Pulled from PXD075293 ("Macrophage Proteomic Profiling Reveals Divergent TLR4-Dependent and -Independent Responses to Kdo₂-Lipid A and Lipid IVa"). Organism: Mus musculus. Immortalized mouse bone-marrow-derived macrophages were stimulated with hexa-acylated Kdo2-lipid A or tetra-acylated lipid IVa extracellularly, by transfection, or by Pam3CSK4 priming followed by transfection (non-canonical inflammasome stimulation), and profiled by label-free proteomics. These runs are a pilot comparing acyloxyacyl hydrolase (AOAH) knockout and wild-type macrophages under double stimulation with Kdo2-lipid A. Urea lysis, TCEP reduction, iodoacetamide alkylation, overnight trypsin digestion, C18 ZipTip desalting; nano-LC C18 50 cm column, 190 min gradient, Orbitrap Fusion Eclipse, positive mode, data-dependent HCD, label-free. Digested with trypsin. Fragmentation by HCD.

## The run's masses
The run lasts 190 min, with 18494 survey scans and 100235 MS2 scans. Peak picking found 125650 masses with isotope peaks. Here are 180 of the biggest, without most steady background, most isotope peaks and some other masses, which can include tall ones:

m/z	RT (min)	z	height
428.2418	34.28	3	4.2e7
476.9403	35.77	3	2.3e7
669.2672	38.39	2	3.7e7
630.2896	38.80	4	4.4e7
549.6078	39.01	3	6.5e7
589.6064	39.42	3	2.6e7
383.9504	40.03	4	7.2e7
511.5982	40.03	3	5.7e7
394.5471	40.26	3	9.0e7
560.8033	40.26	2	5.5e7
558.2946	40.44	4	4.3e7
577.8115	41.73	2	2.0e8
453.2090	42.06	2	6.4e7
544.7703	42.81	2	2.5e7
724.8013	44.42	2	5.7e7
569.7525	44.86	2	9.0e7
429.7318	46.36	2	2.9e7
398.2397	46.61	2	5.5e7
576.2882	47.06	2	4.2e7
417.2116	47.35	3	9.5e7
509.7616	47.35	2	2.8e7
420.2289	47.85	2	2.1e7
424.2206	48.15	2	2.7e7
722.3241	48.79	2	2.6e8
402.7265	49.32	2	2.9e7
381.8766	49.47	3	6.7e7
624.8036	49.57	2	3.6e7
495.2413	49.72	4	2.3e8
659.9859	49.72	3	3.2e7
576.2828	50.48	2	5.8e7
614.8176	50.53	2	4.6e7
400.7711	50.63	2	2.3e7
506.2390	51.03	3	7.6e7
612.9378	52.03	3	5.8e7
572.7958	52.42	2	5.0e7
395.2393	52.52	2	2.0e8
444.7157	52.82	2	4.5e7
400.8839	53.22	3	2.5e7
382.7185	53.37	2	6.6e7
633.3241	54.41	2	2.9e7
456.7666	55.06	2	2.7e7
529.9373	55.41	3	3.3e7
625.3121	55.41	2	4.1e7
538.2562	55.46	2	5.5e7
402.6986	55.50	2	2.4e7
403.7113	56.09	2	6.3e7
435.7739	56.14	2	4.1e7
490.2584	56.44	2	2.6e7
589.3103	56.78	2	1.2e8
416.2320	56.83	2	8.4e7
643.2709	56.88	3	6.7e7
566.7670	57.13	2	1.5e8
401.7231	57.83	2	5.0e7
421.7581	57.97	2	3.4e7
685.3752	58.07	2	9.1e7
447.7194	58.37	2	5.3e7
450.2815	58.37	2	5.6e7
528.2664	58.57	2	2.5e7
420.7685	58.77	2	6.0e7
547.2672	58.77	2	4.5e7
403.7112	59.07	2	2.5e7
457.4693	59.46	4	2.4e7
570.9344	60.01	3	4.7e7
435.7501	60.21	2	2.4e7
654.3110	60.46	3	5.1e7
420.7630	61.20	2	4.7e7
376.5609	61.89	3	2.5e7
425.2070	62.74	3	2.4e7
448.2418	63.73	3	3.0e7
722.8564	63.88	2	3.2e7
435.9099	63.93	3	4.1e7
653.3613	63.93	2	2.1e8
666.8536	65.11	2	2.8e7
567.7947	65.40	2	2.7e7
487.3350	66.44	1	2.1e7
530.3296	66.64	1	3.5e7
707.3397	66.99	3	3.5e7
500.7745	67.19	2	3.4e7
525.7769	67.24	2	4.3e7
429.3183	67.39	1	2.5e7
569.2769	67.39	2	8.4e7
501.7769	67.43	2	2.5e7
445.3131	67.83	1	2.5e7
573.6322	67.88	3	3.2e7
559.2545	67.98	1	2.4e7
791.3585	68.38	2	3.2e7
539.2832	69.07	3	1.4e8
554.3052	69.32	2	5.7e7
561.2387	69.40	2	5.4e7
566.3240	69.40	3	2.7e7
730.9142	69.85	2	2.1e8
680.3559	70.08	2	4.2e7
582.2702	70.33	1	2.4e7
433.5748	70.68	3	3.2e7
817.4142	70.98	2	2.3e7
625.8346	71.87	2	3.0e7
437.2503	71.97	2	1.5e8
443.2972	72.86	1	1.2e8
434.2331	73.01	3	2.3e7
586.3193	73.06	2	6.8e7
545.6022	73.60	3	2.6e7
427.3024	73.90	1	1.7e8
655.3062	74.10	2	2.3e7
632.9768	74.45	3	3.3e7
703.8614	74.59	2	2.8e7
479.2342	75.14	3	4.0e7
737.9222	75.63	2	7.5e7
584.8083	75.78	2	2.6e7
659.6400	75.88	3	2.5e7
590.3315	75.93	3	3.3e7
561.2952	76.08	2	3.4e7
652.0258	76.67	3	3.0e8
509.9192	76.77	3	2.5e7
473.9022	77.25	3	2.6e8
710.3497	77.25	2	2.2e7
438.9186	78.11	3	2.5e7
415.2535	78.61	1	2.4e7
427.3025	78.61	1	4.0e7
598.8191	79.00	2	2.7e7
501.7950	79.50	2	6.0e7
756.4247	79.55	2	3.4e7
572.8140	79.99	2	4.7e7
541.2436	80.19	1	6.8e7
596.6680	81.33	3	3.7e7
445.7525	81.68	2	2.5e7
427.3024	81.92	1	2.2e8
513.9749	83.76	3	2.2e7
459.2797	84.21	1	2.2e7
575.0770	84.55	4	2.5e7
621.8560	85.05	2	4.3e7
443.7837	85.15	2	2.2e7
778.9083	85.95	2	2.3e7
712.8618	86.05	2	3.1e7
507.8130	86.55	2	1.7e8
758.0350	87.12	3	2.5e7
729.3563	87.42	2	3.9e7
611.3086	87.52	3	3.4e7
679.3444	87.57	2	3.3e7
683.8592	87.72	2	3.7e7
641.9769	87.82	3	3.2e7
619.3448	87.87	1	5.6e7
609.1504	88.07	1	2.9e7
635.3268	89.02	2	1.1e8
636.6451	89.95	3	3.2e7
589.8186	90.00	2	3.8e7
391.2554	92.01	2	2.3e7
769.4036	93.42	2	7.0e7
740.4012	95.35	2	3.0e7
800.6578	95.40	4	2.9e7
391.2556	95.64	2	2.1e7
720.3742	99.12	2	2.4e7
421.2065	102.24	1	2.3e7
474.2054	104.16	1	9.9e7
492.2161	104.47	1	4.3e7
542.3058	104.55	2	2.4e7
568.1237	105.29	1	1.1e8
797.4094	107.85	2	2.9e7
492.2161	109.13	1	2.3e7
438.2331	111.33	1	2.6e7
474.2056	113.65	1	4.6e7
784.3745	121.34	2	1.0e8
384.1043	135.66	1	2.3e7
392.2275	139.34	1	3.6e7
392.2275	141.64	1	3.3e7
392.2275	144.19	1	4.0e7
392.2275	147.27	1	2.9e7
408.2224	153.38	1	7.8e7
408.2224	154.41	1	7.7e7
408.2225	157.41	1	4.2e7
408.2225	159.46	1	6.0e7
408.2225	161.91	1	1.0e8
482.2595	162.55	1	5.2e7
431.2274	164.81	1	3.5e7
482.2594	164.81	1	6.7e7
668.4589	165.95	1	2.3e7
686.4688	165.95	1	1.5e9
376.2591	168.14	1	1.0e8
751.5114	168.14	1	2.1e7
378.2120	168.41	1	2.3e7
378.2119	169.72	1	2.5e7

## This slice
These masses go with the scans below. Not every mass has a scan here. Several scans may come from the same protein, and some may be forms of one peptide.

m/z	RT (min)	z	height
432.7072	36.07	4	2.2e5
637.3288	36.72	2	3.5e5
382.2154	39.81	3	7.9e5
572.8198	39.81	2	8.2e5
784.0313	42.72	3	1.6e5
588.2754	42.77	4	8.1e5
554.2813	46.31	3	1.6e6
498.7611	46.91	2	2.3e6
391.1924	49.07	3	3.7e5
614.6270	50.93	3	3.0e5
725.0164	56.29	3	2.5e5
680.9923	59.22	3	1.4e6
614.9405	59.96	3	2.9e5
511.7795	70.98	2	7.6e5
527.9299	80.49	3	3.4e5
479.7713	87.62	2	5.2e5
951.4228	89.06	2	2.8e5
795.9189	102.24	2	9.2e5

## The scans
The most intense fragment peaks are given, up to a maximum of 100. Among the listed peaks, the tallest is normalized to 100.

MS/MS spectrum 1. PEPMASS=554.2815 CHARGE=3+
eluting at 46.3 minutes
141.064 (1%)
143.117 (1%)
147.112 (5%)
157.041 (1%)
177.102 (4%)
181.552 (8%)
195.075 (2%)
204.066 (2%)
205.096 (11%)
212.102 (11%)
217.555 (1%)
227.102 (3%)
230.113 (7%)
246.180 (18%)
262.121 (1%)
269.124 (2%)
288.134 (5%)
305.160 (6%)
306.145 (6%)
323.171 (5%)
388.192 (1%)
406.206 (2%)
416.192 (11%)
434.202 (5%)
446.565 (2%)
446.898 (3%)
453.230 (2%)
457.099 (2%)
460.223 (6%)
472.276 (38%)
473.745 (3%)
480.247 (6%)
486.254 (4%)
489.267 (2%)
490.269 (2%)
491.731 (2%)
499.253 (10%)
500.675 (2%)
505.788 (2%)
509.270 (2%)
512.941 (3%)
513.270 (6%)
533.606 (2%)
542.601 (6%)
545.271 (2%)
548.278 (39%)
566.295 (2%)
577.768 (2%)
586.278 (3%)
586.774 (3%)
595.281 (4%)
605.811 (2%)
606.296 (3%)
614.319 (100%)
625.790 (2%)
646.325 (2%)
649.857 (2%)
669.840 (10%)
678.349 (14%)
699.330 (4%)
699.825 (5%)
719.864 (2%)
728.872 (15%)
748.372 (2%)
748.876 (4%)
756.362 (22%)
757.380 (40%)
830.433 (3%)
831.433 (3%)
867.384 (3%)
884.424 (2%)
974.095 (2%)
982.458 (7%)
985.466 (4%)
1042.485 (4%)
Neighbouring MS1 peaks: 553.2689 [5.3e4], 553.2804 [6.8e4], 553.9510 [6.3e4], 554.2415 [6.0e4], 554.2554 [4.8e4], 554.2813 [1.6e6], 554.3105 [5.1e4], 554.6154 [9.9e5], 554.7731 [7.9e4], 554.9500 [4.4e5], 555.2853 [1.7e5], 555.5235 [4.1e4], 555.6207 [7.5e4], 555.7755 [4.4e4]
Interpretation: FGTQPNSVSRDPEVK
Confidence in the match: very high, 99%
Source protein: FYN-binding protein 1 (Fyb1, O35601)
Annotated peaks:
m/z 147.112: y1
m/z 177.102: a2
m/z 205.096: b2
m/z 212.102: internal PN
m/z 227.102: internal PE
m/z 230.113: internal TQ
m/z 246.180: y2
m/z 288.134: b3-H2O
m/z 306.145: b3
m/z 406.206: a4
m/z 416.192: b4-H2O
m/z 434.202: b4
m/z 472.276: y4
m/z 548.278: precursor-H2O 3+
m/z 586.278: b11-H2O 2+
m/z 586.774: b11-NH3 2+
m/z 595.281: b11 2+
m/z 605.811: y11-NH3 2+
m/z 614.319: y11 2+
m/z 669.840: y12-NH3 2+
m/z 678.349: y12 2+
m/z 699.330: b13-H2O 2+
m/z 719.864: y13-H2O 2+
m/z 728.872: y13 2+
m/z 748.372: y14-H2O 2+
m/z 748.876: y14-NH3 2+
m/z 757.380: y14 2+
m/z 830.433: y7
m/z 831.433: y7 isotope

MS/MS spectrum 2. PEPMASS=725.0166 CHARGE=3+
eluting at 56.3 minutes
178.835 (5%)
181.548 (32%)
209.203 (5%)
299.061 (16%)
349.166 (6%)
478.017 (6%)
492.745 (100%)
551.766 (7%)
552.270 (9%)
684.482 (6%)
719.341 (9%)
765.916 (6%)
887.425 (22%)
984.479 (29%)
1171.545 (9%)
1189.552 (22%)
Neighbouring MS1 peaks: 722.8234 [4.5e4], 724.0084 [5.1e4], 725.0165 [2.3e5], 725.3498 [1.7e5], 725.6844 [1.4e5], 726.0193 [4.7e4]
Interpretation: KNLFDNQGNASPPAGPSSM(ox)PK
Confidence in the match: low, 60%
Source protein: FYN-binding protein 1 (Fyb1, O35601), if the peptide is right
Annotated peaks:
m/z 492.745: y10 2+
m/z 551.766: b10 2+
m/z 552.270: b10 2+ isotope
m/z 719.341: y7
m/z 887.425: y9
m/z 984.479: y10
m/z 1171.545: b11-H2O
m/z 1189.552: b11

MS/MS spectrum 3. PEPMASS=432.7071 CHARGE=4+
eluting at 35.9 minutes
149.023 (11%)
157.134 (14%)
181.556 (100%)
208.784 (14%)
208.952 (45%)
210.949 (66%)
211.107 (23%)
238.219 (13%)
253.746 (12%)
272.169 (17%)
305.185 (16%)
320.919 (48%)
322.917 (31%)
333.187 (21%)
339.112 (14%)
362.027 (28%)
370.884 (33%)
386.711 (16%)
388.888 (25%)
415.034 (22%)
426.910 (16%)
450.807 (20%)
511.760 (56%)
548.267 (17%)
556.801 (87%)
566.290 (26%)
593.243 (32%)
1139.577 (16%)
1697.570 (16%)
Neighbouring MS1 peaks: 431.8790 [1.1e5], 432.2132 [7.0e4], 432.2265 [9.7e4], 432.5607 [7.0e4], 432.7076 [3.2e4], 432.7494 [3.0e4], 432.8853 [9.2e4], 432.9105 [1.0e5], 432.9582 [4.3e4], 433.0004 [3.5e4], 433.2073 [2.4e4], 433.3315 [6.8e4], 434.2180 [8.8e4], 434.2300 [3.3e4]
Interpretation: RGTLC(cam)HDC(cam)GQPITGR
Confidence in the match: low, 60%
Source protein: Leupaxin (Lpxn, Q99N69), if the peptide is right
Annotated peaks:
m/z 272.169: y5 2+
m/z 333.187: y3
m/z 593.243: b10 2+

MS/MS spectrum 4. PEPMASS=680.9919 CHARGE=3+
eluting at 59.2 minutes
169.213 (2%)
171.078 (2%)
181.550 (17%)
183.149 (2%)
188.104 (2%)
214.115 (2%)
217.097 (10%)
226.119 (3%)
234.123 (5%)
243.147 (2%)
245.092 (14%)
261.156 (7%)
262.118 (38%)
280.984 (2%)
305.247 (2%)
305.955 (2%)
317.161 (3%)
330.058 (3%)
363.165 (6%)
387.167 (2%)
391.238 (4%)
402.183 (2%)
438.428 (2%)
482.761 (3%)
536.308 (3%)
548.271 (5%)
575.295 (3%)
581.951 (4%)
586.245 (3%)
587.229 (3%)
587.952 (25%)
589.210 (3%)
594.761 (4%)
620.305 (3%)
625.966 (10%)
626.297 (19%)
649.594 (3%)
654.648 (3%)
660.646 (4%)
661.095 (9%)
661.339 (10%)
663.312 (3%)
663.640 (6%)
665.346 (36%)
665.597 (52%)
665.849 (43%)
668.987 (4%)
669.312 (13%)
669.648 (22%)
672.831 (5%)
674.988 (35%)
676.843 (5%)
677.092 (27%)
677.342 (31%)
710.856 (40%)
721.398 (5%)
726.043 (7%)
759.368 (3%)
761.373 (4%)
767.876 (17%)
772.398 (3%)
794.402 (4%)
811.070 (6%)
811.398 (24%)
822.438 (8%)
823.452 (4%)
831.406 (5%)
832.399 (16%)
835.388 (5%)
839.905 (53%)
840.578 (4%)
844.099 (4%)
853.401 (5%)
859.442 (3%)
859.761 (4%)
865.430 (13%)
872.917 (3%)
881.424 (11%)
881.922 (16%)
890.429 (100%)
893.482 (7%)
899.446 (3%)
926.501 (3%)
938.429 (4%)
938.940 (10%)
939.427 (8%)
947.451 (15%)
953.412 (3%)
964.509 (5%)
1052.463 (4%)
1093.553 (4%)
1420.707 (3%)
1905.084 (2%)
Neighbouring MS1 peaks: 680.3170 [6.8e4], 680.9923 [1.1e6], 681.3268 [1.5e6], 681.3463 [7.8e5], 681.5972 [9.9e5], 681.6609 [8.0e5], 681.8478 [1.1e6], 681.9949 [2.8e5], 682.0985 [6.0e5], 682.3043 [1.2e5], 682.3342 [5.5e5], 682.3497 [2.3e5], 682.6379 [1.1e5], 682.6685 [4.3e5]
Interpretation: FNTGSNPTEEAATSSRPFK
Confidence in the match: very high, 99%
Source protein: FYN-binding protein 1 (Fyb1, O35601)
Annotated peaks:
m/z 234.123: a2
m/z 245.092: b2-NH3
m/z 262.118: b2
m/z 363.165: b3
m/z 482.761: y9 2+
m/z 674.988: precursor-H2O 3+
m/z 710.856: y13 2+
m/z 721.398: y6
m/z 759.368: y14-NH3 2+
m/z 767.876: y14 2+
m/z 811.398: y15 2+
m/z 822.438: y7
m/z 839.905: y16 2+
m/z 881.424: y17-H2O 2+
m/z 881.922: y17-NH3 2+
m/z 890.429: y17 2+
m/z 893.482: y8
m/z 947.451: y18 2+
m/z 1093.553: y10
m/z 1420.707: y13

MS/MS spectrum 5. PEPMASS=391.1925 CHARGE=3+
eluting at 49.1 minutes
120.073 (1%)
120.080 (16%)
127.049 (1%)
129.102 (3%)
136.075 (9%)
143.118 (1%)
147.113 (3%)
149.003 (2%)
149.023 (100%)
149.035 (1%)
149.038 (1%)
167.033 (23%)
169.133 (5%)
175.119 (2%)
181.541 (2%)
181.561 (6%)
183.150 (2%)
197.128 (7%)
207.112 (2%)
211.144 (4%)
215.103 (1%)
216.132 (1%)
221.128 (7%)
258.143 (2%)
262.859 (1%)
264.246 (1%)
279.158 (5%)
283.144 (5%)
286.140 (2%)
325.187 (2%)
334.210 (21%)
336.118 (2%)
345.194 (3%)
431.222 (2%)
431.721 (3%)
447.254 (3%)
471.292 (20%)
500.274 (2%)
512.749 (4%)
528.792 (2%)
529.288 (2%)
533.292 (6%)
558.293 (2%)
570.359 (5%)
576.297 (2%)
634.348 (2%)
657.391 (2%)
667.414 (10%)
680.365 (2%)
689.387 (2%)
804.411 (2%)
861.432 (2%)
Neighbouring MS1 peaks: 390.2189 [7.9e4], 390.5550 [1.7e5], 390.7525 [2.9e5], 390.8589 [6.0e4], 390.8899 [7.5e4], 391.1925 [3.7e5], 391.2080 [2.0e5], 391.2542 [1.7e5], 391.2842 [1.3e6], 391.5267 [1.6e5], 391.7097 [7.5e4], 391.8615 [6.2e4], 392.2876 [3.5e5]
Interpretation: FYGDLEK(cam)DK
Confidence in the match: low, 55%
Alternatives: FYGDLEKD(cam)K [very low, 15%]
Source protein: Calreticulin (Calr, P14211), if the peptide is right
Annotated peaks (best match):
m/z 120.080: imm F
m/z 129.102: y1-H2O
m/z 136.075: imm Y
m/z 147.113: y1
m/z 283.144: a2
m/z 345.194: y5 2+
m/z 431.222: y7 2+
m/z 447.254: y3
m/z 512.749: y8 2+
m/z 558.293: y4-H2O
m/z 576.297: y4
m/z 689.387: y5
m/z 804.411: y6
m/z 861.432: y7

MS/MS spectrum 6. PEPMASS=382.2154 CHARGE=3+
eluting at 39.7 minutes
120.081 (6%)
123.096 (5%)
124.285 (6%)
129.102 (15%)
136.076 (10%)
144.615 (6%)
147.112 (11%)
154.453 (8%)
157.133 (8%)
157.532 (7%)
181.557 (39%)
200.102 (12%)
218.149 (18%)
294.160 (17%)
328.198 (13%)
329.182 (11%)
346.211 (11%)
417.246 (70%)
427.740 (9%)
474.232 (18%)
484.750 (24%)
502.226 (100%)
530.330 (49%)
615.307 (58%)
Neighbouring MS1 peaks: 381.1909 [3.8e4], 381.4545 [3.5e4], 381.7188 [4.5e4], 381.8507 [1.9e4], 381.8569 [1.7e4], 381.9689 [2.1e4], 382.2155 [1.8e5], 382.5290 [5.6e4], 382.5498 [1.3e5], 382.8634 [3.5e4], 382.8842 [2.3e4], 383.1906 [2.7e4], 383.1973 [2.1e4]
Interpretation: QATDLKAAQAK
Confidence in the match: very high, 99%
Source protein: G patch domain-containing protein 1 (Gpatch1, Q9DBM1)
Annotated peaks:
m/z 129.102: y1-H2O
m/z 147.112: y1
m/z 200.102: b2
m/z 218.149: y2
m/z 328.198: y3-H2O
m/z 329.182: b6 2+
m/z 346.211: y3
m/z 417.246: y4

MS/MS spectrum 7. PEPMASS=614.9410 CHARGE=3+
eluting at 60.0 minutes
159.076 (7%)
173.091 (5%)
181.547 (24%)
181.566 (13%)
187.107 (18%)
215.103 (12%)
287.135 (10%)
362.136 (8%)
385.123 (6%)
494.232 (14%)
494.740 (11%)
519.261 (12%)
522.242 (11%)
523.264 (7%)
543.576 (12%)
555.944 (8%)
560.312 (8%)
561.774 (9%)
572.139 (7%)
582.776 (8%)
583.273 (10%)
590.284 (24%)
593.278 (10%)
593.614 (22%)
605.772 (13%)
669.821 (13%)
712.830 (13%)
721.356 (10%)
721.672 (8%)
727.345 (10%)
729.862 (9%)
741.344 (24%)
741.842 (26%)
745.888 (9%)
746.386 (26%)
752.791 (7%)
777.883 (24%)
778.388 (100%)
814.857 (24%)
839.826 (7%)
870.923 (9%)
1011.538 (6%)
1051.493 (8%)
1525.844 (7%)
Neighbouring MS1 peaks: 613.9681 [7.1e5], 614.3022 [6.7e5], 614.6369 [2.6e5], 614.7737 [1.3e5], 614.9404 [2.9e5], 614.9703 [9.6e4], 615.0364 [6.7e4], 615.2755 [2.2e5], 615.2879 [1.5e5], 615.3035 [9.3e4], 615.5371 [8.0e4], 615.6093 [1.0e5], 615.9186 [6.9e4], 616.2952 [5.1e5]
Interpretation: DVM(ox)GSSAGAGSGEFHVYR
Confidence in the match: high, 90%
Source protein: PRKR-interacting protein 1 (Prkrip1, Q9CWV6)
Annotated peaks:
m/z 187.107: a2
m/z 215.103: b2
m/z 287.135: internal SAGA
m/z 362.136: b3
m/z 543.576: y16 3+
m/z 561.774: y10 2+
m/z 590.284: y11 2+
m/z 712.830: y14 2+
m/z 741.344: y15 2+
m/z 741.842: y15 2+ isotope
m/z 814.857: y16 2+
m/z 1051.493: y9

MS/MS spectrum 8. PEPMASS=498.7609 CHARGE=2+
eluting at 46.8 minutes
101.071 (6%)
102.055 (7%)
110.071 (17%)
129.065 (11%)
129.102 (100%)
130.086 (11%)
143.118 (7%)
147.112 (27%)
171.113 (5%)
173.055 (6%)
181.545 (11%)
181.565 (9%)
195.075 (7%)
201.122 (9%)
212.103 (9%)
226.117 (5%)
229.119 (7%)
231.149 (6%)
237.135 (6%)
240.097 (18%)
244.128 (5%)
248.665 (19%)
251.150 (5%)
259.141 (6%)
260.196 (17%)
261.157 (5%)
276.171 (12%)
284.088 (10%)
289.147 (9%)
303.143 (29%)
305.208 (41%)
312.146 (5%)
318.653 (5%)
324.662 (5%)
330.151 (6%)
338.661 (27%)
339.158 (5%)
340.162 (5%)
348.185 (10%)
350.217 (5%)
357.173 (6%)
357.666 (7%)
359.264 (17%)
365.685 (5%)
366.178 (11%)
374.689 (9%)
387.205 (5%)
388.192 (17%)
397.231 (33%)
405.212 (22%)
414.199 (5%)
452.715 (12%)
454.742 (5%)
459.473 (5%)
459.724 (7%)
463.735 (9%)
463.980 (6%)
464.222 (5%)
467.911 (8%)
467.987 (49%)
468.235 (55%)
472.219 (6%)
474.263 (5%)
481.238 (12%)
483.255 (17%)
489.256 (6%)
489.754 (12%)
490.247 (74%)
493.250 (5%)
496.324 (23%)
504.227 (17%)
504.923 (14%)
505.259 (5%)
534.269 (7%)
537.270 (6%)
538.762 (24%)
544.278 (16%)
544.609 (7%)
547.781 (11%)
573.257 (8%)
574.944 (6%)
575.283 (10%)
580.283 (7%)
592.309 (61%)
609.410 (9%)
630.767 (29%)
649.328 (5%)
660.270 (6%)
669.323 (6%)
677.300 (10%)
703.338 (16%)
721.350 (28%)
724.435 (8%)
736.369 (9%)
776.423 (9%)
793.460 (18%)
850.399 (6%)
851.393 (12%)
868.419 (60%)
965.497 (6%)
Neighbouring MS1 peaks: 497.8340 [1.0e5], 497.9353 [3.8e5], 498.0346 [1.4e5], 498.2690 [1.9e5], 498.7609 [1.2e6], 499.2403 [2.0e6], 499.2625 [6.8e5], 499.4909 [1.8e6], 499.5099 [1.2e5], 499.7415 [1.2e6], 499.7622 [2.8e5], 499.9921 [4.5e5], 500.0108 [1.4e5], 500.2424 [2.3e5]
Interpretation: KFEPFSNK
Confidence in the match: very high, 99%
Source protein: Calreticulin (Calr, P14211)
Annotated peaks:
m/z 102.055: imm E
m/z 129.102: y1-H2O
m/z 130.086: y1-NH3
m/z 147.112: y1
m/z 244.128: y2-NH3
m/z 259.141: b2-NH3
m/z 261.157: y2
m/z 276.171: b2
m/z 348.185: y3
m/z 387.205: b3-H2O
m/z 388.192: b3-NH3
m/z 405.212: b3
m/z 489.754: precursor-H2O 2+
m/z 490.247: precursor-NH3 2+
m/z 575.283: y5-NH3
m/z 592.309: y5
m/z 649.328: b5
m/z 703.338: y6-H2O
m/z 721.350: y6
m/z 736.369: b6
m/z 850.399: b7
m/z 851.393: y7-NH3
m/z 868.419: y7

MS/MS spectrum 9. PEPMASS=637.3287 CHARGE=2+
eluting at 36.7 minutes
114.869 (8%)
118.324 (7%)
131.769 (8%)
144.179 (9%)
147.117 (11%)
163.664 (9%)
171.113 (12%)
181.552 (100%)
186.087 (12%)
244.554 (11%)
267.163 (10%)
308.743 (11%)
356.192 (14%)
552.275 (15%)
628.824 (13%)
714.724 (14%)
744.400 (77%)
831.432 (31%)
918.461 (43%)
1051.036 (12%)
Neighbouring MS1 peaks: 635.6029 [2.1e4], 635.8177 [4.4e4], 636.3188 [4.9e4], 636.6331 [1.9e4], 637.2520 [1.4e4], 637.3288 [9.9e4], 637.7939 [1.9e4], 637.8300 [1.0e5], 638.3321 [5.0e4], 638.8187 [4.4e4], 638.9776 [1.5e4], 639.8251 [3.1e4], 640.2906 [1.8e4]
Interpretation: VAGQSSPSGIQSR
Confidence in the match: high, 90%
Source protein: FYN-binding protein 1 (Fyb1, O35601)
Annotated peaks:
m/z 171.113: b2
m/z 186.087: internal GQ
m/z 356.192: b4
m/z 552.275: y11 2+
m/z 744.400: y7
m/z 831.432: y8
m/z 918.461: y9

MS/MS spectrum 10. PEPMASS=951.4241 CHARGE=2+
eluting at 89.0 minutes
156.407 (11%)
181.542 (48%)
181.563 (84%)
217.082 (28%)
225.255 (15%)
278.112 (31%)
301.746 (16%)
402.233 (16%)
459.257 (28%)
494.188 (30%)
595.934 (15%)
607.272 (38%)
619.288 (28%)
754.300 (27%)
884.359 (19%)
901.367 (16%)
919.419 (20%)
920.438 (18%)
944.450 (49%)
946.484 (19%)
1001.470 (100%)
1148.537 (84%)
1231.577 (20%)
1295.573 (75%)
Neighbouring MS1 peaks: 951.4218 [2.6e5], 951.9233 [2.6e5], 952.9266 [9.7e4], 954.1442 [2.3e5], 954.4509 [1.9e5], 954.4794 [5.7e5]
Interpretation: SEYNIM(ox)FGPDIC(cam)GPGTK
Confidence in the match: very high, 99%
Source protein: Calreticulin (Calr, P14211)
Annotated peaks:
m/z 217.082: b2
m/z 278.112: internal YN
m/z 402.233: y4
m/z 459.257: y5
m/z 494.188: b4
m/z 607.272: b5
m/z 619.288: y6
m/z 754.300: b6
m/z 901.367: b7
m/z 919.419: precursor-CH4SO 2+
m/z 944.450: y9
m/z 1001.470: y10
m/z 1148.537: y11
m/z 1231.577: y12-CH4SO
m/z 1295.573: y12

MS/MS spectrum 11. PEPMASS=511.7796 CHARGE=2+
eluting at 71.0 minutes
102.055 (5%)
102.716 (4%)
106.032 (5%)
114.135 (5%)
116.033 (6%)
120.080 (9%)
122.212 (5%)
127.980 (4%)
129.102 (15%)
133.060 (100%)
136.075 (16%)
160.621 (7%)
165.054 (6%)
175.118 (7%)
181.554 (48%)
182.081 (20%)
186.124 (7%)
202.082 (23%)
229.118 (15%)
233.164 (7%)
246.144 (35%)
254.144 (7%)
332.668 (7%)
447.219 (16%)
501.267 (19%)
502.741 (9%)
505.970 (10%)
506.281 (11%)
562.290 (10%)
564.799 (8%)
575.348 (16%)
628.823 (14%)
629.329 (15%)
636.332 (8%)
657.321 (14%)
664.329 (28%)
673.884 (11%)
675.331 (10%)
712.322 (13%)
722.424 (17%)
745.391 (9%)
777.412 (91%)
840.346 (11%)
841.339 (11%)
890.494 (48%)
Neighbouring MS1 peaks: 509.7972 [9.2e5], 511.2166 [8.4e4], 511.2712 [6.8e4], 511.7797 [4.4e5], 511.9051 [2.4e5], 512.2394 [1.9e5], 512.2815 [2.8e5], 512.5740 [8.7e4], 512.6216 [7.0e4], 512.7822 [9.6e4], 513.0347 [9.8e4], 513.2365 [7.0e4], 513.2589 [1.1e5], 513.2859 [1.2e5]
Interpretation: none found

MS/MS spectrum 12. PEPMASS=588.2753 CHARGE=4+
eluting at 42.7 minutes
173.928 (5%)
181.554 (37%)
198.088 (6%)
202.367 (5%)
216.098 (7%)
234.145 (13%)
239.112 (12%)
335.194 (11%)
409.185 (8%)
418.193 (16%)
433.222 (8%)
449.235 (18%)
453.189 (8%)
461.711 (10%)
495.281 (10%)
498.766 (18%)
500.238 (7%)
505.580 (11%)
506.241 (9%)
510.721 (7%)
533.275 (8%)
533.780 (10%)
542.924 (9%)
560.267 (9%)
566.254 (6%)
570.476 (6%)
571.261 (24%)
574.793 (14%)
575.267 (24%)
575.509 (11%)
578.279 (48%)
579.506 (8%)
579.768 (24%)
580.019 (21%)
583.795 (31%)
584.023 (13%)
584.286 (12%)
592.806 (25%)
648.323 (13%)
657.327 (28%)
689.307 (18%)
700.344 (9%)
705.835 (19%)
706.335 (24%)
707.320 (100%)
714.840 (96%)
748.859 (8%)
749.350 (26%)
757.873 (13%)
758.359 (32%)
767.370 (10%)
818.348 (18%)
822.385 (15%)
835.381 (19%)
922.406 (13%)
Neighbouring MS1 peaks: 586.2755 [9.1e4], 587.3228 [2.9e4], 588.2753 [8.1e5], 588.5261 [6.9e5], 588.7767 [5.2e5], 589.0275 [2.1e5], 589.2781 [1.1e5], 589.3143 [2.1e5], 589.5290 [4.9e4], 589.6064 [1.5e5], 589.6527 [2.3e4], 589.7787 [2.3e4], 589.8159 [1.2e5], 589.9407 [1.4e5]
Interpretation: HTFGQKPSLSTEDSQEENTSK
Confidence in the match: very high, 99%
Source protein: FYN-binding protein 1 (Fyb1, O35601)
Annotated peaks:
m/z 198.088: internal SQ-H2O
m/z 216.098: internal SQ
m/z 234.145: y2
m/z 239.112: b2
m/z 335.194: y3
m/z 409.185: y7-H2O 2+
m/z 418.193: y7 2+
m/z 433.222: b8-H2O 2+
m/z 449.235: y4
m/z 461.711: y8 2+
m/z 498.766: b9 2+
m/z 533.275: b10-H2O 2+
m/z 533.780: b10-H2O 2+ isotope
m/z 560.267: y5-H2O
m/z 571.261: b5
m/z 578.279: y5
m/z 583.795: b11-H2O 2+
m/z 584.023: precursor-NH3 4+
m/z 592.806: b11 2+
m/z 648.323: b12-H2O 2+
m/z 657.327: b12 2+
m/z 689.307: y6-H2O
m/z 705.835: b13-H2O 2+
m/z 706.335: b13-H2O 2+ isotope
m/z 707.320: y6
m/z 714.840: b13 2+
m/z 749.350: b14-H2O 2+
m/z 758.359: b14 2+
m/z 818.348: y7-NH3
m/z 822.385: b15 2+
m/z 835.381: y7
m/z 922.406: y8

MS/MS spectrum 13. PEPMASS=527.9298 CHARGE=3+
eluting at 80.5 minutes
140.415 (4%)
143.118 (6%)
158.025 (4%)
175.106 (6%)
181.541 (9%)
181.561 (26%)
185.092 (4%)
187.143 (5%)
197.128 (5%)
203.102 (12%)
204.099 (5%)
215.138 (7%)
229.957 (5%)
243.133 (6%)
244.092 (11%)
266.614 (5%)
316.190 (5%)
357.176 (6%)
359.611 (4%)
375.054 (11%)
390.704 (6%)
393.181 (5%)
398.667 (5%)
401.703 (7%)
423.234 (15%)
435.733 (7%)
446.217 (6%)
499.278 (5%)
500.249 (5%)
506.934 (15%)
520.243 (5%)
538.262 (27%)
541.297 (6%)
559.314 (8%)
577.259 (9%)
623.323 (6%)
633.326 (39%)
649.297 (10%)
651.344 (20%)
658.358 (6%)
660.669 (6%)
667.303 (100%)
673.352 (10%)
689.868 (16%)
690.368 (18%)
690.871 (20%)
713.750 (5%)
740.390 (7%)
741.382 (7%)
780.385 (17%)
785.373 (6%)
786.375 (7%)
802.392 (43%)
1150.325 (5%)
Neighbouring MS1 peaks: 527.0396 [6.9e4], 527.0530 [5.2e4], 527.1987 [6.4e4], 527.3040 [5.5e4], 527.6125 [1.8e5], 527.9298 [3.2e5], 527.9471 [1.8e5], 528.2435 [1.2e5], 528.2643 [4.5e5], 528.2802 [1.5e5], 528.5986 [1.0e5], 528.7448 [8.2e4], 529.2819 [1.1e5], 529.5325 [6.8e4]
Interpretation: KDTTINEIEDTFR
Confidence in the match: very high, 99%
Source protein: V-type proton ATPase subunit F (Atp6v1f, Q9D1K2)
Annotated peaks:
m/z 175.106: internal TT-CO
m/z 185.092: internal TT-H2O
m/z 187.143: internal TI-CO
m/z 197.128: internal TI-H2O
m/z 203.102: internal TT
m/z 215.138: internal TI
m/z 243.133: internal EI
m/z 244.092: internal NE
m/z 357.176: internal INE
m/z 390.704: y6 2+
m/z 393.181: b7-NH3 2+
m/z 401.703: b7 2+
m/z 423.234: y3
m/z 446.217: b4
m/z 520.243: y4-H2O
m/z 538.262: y4
m/z 541.297: b5-H2O
m/z 559.314: b5
m/z 649.297: y5-H2O
m/z 667.303: y5
m/z 673.352: b6
m/z 780.385: y6
m/z 785.373: b7-NH3
m/z 802.392: b7

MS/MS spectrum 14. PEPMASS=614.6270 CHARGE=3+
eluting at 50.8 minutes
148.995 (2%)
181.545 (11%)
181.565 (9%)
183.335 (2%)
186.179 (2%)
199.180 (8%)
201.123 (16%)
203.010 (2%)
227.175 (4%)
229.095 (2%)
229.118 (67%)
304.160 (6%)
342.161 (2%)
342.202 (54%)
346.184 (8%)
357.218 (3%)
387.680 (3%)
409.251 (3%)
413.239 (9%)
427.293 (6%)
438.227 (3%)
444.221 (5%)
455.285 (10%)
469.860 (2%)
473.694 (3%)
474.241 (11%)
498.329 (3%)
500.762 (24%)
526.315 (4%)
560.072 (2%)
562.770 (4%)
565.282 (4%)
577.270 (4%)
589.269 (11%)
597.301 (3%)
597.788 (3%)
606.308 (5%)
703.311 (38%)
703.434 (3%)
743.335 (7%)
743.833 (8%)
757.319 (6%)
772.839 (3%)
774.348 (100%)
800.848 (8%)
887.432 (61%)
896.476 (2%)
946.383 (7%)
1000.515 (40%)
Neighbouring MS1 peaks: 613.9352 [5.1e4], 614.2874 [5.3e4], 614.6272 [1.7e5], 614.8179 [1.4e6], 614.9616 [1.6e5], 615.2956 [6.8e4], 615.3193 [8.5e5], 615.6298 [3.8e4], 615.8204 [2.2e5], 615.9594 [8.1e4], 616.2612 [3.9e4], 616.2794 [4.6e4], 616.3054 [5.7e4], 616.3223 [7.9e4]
Interpretation: IKDPDAAK(cam)PEDWDER
Confidence in the match: very low, 20%
Alternatives: IKDPD(cam)AAKPEDWDER [very low, 5%]
Source protein: Calreticulin (Calr, P14211), if the peptide is right
Annotated peaks (best match):
m/z 304.160: y2
m/z 357.218: b3
m/z 473.694: y7 2+
m/z 743.335: y12 2+
m/z 743.833: y12 2+ isotope
m/z 800.848: y13 2+
m/z 896.476: b8
m/z 946.383: y7

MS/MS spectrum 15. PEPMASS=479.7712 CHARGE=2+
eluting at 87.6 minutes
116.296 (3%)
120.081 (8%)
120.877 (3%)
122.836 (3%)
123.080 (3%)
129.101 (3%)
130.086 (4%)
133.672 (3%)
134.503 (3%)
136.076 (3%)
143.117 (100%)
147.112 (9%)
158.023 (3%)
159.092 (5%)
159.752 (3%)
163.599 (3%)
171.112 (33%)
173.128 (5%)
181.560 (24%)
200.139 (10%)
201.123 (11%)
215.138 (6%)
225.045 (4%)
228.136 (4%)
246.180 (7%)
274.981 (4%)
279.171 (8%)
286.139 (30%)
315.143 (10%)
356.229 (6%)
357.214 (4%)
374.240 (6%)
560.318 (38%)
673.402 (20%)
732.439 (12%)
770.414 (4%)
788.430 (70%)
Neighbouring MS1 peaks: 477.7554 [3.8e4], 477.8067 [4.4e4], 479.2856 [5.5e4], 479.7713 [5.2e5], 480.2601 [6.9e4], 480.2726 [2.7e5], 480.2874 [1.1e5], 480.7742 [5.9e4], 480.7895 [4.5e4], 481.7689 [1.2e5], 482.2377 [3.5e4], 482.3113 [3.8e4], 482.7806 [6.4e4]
Interpretation: GLDLWQVK
Confidence in the match: very high, 99%
Source protein: Calreticulin (Calr, P14211)
Annotated peaks:
m/z 129.101: y1-H2O
m/z 130.086: y1-NH3
m/z 143.117: a2
m/z 147.112: y1
m/z 159.092: imm W
m/z 171.112: b2
m/z 200.139: internal QV-CO
m/z 228.136: internal QV
m/z 246.180: y2
m/z 286.139: b3
m/z 315.143: internal WQ
m/z 356.229: y3-H2O
m/z 357.214: y3-NH3
m/z 374.240: y3
m/z 560.318: y4
m/z 673.402: y5
m/z 770.414: y6-H2O
m/z 788.430: y6

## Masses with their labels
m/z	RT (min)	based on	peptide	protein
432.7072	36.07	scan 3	RGTLC(cam)HDC(cam)GQPITGR (uncertain)	Lpxn, if the peptide is right
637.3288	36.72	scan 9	VAGQSSPSGIQSR	Fyb1
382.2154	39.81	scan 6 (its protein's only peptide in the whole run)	QATDLKAAQAK	Gpatch1 (rests on one peptide)
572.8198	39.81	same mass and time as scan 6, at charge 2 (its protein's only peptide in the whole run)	QATDLKAAQAK	Gpatch1 (rests on one peptide)
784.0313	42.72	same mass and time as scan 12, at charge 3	HTFGQKPSLSTEDSQEENTSK	Fyb1
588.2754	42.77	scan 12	HTFGQKPSLSTEDSQEENTSK	Fyb1
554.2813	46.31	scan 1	FGTQPNSVSRDPEVK	Fyb1
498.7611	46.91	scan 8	KFEPFSNK	Calr
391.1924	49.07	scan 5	FYGDLEK(cam)DK (uncertain)	Calr, if the peptide is right
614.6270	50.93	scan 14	IKDPDAAK(cam)PEDWDER (only a guess)	Calr, if the peptide is right
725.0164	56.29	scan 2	KNLFDNQGNASPPAGPSSM(ox)PK (uncertain)	Fyb1, if the peptide is right
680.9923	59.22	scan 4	FNTGSNPTEEAATSSRPFK	Fyb1
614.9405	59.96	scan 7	DVM(ox)GSSAGAGSGEFHVYR	Prkrip1
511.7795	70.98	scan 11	unlabelled	-
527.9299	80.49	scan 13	KDTTINEIEDTFR	Atp6v1f
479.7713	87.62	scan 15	GLDLWQVK	Calr
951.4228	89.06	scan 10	SEYNIM(ox)FGPDIC(cam)GPGTK	Calr
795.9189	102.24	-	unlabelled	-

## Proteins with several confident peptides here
- Scans 1, 4, 9 and 12: 4 peptides of FYN-binding protein 1 (Fyb1, O35601). These scans cover residues 4-35, 92-106 and 194-214 of its 819 residues. Scan 2 may belong here too.
- Scans 8, 10 and 15: 3 peptides of Calreticulin (Calr, P14211). These scans cover residues 80-87, 126-142 and 315-322 of its 416 residues. Scans 5 and 14 may belong here too.